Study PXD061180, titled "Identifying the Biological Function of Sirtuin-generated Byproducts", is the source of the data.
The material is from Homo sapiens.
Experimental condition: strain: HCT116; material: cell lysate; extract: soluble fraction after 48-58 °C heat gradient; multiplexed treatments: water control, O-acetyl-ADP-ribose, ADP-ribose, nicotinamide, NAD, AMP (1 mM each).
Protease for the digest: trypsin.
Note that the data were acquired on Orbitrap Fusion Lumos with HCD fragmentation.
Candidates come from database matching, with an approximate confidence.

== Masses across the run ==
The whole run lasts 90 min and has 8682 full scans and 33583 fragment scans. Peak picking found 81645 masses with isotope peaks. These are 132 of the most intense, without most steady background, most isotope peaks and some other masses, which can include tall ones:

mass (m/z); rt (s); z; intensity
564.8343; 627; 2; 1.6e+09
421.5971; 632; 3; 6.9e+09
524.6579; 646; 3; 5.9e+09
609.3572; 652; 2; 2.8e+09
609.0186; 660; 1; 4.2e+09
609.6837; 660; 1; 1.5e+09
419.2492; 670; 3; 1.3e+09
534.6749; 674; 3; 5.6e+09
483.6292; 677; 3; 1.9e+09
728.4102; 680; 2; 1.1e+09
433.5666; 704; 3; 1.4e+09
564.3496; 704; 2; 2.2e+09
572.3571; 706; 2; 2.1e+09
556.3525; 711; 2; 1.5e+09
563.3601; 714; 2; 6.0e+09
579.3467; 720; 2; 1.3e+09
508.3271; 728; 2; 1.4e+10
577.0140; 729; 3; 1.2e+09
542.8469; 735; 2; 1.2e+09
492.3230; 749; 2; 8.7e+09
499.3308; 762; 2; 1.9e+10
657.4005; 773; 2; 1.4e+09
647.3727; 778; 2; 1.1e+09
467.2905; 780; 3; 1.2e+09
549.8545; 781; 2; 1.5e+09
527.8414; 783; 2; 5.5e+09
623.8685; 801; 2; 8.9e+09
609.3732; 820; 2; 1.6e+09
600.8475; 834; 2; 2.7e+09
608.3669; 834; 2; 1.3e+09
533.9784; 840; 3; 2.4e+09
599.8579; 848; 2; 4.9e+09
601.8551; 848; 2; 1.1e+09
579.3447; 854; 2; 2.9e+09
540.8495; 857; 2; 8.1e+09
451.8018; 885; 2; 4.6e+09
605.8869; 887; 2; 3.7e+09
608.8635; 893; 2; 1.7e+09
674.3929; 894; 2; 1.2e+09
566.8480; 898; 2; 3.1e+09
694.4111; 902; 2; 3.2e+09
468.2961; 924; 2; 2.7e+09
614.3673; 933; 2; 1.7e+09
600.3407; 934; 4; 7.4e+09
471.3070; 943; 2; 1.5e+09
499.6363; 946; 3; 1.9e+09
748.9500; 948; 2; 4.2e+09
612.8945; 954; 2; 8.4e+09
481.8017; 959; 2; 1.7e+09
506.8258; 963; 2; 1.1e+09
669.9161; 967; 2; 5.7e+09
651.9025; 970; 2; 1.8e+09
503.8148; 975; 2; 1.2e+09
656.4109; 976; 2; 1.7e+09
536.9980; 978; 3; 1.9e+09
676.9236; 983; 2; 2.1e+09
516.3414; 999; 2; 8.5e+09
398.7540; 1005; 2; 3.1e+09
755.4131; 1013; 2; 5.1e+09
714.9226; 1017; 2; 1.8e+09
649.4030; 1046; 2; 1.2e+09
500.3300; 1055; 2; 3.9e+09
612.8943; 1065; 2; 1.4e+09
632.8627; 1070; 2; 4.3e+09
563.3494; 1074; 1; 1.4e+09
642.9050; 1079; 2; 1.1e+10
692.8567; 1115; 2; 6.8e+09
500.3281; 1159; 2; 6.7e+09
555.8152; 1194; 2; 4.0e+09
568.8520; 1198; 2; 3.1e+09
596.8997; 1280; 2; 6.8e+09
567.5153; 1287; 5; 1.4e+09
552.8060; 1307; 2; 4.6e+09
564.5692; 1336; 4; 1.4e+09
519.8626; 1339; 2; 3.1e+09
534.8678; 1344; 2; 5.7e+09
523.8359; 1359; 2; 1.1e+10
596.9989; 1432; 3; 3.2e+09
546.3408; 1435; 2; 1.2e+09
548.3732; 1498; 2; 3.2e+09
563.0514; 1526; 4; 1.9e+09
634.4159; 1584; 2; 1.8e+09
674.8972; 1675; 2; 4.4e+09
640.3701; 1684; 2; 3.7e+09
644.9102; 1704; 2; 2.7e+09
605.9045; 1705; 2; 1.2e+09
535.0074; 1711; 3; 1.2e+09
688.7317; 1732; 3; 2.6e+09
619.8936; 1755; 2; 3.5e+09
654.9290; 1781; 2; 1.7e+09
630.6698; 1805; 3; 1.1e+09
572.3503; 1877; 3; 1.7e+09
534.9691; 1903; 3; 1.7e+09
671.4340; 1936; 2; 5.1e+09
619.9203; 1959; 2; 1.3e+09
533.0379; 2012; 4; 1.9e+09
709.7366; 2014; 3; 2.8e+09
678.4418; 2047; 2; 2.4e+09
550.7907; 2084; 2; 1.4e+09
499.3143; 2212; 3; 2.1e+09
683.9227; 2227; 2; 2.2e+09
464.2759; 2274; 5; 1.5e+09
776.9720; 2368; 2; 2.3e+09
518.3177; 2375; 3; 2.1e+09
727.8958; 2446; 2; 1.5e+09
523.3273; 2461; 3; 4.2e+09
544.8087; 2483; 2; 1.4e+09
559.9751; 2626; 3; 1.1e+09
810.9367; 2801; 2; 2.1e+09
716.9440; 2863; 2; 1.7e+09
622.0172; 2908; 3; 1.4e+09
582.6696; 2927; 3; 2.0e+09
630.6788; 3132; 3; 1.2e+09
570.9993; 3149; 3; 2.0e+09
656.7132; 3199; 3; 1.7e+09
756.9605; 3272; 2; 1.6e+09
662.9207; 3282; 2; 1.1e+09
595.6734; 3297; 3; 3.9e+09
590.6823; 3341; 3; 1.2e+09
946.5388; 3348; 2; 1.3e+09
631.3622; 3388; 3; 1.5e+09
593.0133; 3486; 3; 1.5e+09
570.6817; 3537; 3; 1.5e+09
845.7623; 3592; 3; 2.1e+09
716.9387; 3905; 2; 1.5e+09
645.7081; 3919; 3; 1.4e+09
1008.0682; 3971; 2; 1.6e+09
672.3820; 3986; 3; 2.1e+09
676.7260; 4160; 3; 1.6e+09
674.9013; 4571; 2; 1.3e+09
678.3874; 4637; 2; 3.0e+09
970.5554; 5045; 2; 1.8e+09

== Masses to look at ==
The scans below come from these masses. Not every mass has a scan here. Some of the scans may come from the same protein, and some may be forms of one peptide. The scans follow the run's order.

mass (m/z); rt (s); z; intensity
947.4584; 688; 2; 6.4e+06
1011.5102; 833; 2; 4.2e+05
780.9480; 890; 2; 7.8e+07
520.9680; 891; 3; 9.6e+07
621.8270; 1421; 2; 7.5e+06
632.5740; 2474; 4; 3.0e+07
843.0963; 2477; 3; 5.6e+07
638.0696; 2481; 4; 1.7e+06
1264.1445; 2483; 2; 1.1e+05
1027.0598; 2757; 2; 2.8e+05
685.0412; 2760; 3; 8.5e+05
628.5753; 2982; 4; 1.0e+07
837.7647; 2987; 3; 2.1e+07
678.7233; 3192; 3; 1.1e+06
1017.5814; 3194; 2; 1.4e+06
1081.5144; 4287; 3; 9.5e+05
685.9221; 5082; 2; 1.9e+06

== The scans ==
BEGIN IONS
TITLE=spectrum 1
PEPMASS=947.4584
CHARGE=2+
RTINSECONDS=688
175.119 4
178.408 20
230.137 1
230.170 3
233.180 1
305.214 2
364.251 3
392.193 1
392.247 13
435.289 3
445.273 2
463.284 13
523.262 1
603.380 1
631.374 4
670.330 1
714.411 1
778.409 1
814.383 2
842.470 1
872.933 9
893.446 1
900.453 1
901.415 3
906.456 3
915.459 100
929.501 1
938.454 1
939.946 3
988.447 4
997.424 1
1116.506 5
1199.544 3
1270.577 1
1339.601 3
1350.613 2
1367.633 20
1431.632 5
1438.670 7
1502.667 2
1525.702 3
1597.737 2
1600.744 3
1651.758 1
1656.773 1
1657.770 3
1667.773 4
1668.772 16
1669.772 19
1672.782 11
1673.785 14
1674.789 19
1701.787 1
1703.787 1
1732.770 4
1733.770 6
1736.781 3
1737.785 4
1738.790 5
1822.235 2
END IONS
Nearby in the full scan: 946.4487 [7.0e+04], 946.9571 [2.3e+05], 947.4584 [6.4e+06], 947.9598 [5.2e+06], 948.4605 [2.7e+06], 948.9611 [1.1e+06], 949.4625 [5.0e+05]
Peaks accounted for:
  915.459 parent-CH4SO^2
  1367.633 y13-CH4SO
  463.284 b2
  392.247 b1
  1438.670 y14-CH4SO
  1431.632 y13
  1116.506 y10
  175.119 y1
  988.447 y9
  631.374 b4
  1199.544 y11-CH4SO
  435.289 a2
  901.415 y8
  364.251 a1
  305.214 whole tag
  445.273 b2-H2O
  814.383 y7
  1502.667 y14
  1270.577 y12-CH4SO
  670.330 y5
  714.411 b5-CH4SO
  523.262 y4
  842.470 b6-CH4SO
  603.380 a4
  778.409 b5
  938.454 parent-H2O^2
  1701.787 b14-H2O
  392.193 y3-NH3
  929.501 b7-CH4SO
Interpretation: [TMTpro]-SAPAM[Oxidation]QSSGSFNYAR (very high)

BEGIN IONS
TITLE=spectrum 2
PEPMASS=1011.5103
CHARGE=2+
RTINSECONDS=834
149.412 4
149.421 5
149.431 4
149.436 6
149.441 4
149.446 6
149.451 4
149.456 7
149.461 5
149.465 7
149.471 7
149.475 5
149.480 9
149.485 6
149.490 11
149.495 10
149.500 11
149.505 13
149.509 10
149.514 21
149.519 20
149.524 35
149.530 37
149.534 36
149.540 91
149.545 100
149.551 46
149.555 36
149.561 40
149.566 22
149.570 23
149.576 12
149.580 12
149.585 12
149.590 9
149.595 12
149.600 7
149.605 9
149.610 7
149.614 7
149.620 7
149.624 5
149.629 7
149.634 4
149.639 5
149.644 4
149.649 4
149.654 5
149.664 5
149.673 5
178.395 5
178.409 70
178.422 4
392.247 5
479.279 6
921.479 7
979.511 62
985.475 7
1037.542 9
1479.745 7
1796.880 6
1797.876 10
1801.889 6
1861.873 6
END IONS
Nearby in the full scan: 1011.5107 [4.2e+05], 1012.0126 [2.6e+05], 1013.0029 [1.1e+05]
Peaks accounted for:
  979.511 parent-CH4SO^2
  1037.542 b8
  921.479 y9-CH4SO
  1479.745 y15-CH4SO
  985.475 y9
  479.279 b2
  392.247 b1
Interpretation: [TMTpro]-SSPSSSSLPSPM[Oxidation]SPTPR (very low)

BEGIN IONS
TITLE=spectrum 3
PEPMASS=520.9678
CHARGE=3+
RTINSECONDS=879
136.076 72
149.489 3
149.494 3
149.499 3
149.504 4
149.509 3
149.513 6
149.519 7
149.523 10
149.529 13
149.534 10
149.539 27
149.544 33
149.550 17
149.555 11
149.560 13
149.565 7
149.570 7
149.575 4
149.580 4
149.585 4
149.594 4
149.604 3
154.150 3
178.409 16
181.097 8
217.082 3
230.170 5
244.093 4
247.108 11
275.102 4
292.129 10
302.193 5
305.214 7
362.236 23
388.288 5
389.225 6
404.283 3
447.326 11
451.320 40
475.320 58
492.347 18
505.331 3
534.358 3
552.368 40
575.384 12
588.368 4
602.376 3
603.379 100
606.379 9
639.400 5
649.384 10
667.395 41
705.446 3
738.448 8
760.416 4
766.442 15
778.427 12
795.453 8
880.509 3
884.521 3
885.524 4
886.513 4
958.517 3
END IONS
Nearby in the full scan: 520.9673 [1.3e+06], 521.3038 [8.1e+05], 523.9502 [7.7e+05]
Peaks accounted for:
  603.379 b3
  136.076 immonium Y
  475.320 b2
  667.395 y3
  451.320 y1
  552.368 y2
  362.236 b1
  766.442 b4
  575.384 a3
  778.427 y4-NH3
  447.326 a2
  292.129 int QY
  649.384 y3-H2O
  795.453 y4
  738.448 a4
  305.214 whole tag
  389.225 y4-H2O^2
  244.093 int QD
  217.082 int DT
  958.517 y5
  534.358 y2-H2O
Interpretation: [TMTpro]-GLQYQDTK[TMTpro] (very high)

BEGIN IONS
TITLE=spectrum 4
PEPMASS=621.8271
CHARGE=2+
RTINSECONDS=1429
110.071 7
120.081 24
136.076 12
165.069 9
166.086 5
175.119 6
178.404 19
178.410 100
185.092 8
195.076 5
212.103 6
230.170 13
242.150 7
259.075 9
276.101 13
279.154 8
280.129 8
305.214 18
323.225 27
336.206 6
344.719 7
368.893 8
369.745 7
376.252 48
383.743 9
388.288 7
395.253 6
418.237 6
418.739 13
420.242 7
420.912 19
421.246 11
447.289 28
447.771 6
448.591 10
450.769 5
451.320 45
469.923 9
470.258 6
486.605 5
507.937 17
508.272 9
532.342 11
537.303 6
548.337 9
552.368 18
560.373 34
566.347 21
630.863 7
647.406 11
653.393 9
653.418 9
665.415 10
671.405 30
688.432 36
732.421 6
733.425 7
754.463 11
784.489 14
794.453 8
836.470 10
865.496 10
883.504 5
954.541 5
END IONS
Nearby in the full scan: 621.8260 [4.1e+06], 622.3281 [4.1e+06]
Peaks accounted for:
  376.252 b1
  688.432 b4
  560.373 b3
  671.405 b4-NH3
  447.289 b2
  120.081 immonium F
  305.214 whole tag
  280.129 y2
Interpretation: [TMTpro]-AALQM[Oxidation]QFN (very high)

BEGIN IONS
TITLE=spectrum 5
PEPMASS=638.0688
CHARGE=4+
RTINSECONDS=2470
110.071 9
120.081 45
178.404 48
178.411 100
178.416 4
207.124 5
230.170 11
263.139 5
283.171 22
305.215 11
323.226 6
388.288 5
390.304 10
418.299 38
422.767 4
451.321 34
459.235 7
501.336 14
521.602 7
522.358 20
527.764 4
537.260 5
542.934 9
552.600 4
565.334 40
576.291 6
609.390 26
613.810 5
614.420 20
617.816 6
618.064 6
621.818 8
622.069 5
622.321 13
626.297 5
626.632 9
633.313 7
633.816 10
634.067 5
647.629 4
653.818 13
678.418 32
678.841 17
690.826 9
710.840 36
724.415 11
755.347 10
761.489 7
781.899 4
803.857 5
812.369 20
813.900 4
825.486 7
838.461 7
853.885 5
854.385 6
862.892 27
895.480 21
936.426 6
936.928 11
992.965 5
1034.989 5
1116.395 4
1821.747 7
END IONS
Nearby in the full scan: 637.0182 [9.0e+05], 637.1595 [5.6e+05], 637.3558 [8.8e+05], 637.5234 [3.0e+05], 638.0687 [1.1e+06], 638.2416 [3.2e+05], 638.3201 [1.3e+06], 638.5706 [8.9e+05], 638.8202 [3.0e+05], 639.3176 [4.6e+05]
Peaks accounted for: none
Interpretation: unassigned

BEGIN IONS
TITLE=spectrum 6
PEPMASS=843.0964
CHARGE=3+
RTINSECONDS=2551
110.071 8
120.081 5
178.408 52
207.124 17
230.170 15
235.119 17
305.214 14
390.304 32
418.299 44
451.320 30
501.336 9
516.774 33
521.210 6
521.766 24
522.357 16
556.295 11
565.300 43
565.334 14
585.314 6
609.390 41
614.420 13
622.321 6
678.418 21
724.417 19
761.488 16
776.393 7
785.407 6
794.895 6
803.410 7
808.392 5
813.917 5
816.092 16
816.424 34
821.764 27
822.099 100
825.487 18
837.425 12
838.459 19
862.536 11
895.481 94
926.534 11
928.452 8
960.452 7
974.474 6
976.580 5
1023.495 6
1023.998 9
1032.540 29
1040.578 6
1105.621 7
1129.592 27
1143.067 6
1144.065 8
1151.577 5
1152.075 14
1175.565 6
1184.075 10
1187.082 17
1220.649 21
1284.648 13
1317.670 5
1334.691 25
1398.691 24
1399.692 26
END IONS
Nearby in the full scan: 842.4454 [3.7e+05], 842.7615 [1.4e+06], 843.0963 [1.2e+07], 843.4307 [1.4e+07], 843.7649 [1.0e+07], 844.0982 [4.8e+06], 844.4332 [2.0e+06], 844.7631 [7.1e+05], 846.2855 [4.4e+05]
Peaks accounted for:
  895.481 y6
  418.299 b1
  565.300 y8^2
  609.390 y3
  516.774 y7^2
  390.304 a1
  451.320 y1
  1032.540 y7
  1129.592 y8
  821.764 parent-CH4SO^3
  1399.692 b9 iso1
  1334.691 b9-CH4SO
  1398.691 b9
  1220.649 b8-CH4SO
  678.418 b3
  724.417 y4
  838.459 y5
  825.487 b4
  235.119 int PH
  207.124 int PH-CO
  522.357 y2
  761.488 b4-CH4SO
  565.334 b2
  305.214 whole tag
  614.420 b3-CH4SO
  1284.648 b8
  837.425 parent-NH3^3
  556.295 y8-H2O^2
  862.536 b5-CH4SO
  926.534 b5
  501.336 b2-CH4SO
  110.071 immonium H
  1105.621 b7-CH4SO
  1040.578 b6
  521.210 int PHGND
  622.321 y9^2
  120.081 immonium F
  808.392 b11-NH3^2
  976.580 b6-CH4SO
Interpretation: [TMTpro]-IM[Oxidation]LFTNEDNPHGNDSAK[TMTpro] (very high)

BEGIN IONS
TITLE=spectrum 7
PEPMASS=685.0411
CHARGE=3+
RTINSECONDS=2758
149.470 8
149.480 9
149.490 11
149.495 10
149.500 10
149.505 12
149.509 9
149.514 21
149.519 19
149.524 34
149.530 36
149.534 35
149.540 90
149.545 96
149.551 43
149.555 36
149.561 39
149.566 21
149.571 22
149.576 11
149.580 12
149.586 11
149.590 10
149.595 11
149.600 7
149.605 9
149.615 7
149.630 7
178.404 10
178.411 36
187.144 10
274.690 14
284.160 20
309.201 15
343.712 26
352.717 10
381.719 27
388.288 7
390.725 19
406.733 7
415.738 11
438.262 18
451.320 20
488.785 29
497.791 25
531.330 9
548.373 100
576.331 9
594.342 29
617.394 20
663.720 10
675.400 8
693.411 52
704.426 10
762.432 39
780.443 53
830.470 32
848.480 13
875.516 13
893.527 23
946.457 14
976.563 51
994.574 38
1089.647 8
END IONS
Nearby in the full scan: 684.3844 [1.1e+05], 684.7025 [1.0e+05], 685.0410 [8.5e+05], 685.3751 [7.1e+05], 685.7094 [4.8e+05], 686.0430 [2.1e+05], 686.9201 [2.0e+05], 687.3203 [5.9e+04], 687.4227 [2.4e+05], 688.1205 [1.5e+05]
Peaks accounted for:
  548.373 y2
  780.443 b5
  693.411 b4
  976.563 b7-H2O
  762.432 b5-H2O
  994.574 b7
  594.342 b3
  893.527 b6
  451.320 y1
  617.394 y3-H3PO4
  309.201 y3-H3PO4^2
  946.457 y6
  274.690 y2^2
  848.480 y6-H3PO4
  875.516 b6-H2O
  704.426 y4-H3PO4
  352.717 y4-H3PO4^2
  576.331 b3-H2O
  675.400 b4-H2O
  1089.647 b8-H2O
Interpretation: [TMTpro]-TTSVSLTIGSSS[Phospho]PK[TMTpro] (very high)

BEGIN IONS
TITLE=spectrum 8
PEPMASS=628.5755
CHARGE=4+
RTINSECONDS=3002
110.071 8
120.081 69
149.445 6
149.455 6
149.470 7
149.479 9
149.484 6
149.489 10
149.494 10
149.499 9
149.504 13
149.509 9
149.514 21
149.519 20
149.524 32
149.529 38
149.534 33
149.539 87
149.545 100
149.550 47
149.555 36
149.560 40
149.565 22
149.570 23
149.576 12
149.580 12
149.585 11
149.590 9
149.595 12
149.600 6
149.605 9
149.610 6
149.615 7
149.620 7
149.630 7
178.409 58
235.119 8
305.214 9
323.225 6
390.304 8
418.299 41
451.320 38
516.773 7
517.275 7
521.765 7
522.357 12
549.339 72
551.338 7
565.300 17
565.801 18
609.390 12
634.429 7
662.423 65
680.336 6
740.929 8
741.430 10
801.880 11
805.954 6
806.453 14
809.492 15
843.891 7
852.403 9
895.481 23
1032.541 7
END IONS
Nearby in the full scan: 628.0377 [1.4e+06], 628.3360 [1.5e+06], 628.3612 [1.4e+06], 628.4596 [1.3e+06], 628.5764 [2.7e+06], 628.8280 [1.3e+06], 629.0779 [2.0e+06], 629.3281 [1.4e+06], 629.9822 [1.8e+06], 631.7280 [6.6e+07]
Compared with scan 6, the neutral mass is about 15.99 Da lighter. Recurring here: that scan's b1, y1, y2, y3, y6, y7, y7^2 and y8^2. Moved by the same mass: scan 6's b2 to 549.339, b3 to 662.423, b4 to 809.492.
Peaks accounted for:
  549.339 b2
  120.081 immonium F
  662.423 b3
  418.299 b1
  451.320 y1
  895.481 y6
  565.801 y8^2 iso1
  565.300 y8^2
  809.492 b4
  609.390 y3
  522.357 y2
  305.214 whole tag
  390.304 a1
  110.071 immonium H
  517.275 y7^2 iso1
  516.773 y7^2
  634.429 a3
  1032.541 y7
Interpretation: [TMTpro]-IMLFTNEDNPHGNDSAK[TMTpro] (very high)

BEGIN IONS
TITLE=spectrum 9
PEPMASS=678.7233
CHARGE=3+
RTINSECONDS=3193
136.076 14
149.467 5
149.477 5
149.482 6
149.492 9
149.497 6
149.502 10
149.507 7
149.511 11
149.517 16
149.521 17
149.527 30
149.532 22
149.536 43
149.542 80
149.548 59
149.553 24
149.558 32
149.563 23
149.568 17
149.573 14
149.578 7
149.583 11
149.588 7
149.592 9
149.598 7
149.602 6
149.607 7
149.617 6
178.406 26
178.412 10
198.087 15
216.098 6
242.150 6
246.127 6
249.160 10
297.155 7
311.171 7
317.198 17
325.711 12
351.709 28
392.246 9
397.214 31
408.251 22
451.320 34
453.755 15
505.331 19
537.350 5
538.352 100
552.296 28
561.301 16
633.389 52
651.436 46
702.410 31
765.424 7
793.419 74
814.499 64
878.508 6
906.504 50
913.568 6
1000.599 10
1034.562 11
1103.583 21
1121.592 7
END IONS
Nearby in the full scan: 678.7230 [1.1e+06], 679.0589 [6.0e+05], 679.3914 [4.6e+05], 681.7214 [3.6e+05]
Peaks accounted for:
  538.352 y2
  793.419 b4
  814.499 y4
  633.389 b3
  906.504 b5
  651.436 y3
  451.320 y1
  1103.583 b7-H2O
  505.331 b2
  136.076 immonium Y
  1034.562 b6
  1000.599 y6
  392.246 b1
  765.424 y10^2
  1121.592 b7
  878.508 a5
  913.568 y5
Interpretation: [TMTpro]-SIQC[Carbamidomethyl]IQSVYISK[TMTpro] (very high)

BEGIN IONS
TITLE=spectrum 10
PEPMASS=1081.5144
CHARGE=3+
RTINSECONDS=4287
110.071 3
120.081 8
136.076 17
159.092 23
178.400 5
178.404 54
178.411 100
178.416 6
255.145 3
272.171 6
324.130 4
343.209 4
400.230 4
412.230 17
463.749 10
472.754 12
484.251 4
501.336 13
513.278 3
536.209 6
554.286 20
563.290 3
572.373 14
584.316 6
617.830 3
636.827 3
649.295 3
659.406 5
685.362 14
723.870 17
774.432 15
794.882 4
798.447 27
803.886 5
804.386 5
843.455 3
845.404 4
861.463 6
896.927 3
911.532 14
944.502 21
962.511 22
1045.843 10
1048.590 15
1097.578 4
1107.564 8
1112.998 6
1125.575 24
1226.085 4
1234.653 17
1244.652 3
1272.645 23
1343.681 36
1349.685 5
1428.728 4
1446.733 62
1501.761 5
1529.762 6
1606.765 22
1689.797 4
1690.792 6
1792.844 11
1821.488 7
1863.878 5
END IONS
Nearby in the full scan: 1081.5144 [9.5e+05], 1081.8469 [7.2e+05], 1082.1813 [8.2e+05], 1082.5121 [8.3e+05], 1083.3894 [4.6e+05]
Peaks accounted for: none
Interpretation: unassigned

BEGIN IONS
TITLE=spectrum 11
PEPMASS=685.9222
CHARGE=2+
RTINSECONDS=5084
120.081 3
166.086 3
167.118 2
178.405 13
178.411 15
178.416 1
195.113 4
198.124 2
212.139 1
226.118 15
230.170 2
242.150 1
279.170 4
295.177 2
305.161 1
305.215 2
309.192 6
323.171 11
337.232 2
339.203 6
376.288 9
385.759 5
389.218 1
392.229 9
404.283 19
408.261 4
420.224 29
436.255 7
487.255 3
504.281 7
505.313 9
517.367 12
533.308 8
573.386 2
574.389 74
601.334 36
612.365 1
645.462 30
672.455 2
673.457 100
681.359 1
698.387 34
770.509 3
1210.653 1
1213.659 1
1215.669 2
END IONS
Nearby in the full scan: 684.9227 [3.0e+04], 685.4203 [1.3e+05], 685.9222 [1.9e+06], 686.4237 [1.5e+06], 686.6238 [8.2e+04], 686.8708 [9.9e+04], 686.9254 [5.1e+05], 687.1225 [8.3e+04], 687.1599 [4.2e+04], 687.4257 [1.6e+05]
Peaks accounted for:
  673.457 b4
  574.389 b3
  601.334 y5
  698.387 y6
  645.462 a4
  420.224 int PPPQ
  404.283 b1
  226.118 int PQ
  517.367 b2
  323.171 int PPQ
  376.288 a1
  533.308 int PPPQI
  504.281 y4
  436.255 int PPQI
  339.203 int PQI
  195.113 int PP
  279.170 y2
  166.086 y1
  770.509 b5
  120.081 immonium F
  487.255 y4-NH3
  167.118 int PP-CO
  305.215 whole tag
  198.124 int PQ-CO
  389.218 y3-H2O
  242.150 int QI
  681.359 y6-NH3
Interpretation: [TMTpro]-VLGVPPPQIF (very high)

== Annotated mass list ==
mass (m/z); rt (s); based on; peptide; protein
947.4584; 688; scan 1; [TMTpro]-SAPAM[Oxidation]QSSGSFNYAR; PALLD
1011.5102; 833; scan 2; [TMTpro]-SSPSSSSLPSPM[Oxidation]SPTPR (only a guess); PALLD, if the peptide is right
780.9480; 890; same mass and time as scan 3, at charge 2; [TMTpro]-GLQYQDTK[TMTpro]; MSN
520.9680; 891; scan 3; [TMTpro]-GLQYQDTK[TMTpro]; MSN
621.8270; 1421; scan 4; [TMTpro]-AALQM[Oxidation]QFN; PALLD
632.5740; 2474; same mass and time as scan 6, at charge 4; [TMTpro]-IM[Oxidation]LFTNEDNPHGNDSAK[TMTpro]; XRCC6
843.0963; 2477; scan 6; [TMTpro]-IM[Oxidation]LFTNEDNPHGNDSAK[TMTpro]; XRCC6
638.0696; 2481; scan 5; not assigned; -
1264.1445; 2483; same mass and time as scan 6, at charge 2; [TMTpro]-IM[Oxidation]LFTNEDNPHGNDSAK[TMTpro]; XRCC6
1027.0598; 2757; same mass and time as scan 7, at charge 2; [TMTpro]-TTSVSLTIGSSS[Phospho]PK[TMTpro]; PALLD
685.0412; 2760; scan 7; [TMTpro]-TTSVSLTIGSSS[Phospho]PK[TMTpro]; PALLD
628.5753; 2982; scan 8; [TMTpro]-IMLFTNEDNPHGNDSAK[TMTpro]; XRCC6
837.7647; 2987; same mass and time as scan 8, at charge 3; [TMTpro]-IMLFTNEDNPHGNDSAK[TMTpro]; XRCC6
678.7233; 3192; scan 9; [TMTpro]-SIQC[Carbamidomethyl]IQSVYISK[TMTpro]; XRCC6
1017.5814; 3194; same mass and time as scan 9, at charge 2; [TMTpro]-SIQC[Carbamidomethyl]IQSVYISK[TMTpro]; XRCC6
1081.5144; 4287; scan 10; not assigned; -
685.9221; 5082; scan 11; [TMTpro]-VLGVPPPQIF; PALLD

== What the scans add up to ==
- Scans 1, 4, 7 and 11: 4 peptides of Palladin (PALLD, Q8WX93). These scans cover residues 390-403, 597-604, 719-733 and 1257-1266 of its 1383 residues. Scan 2 may belong here too.
- Scans 6, 8 and 9: 2 peptides of X-ray repair cross-complementing protein 6 (XRCC6, P12956). These scans cover residues 63-74 and 166-182 of its 609 residues.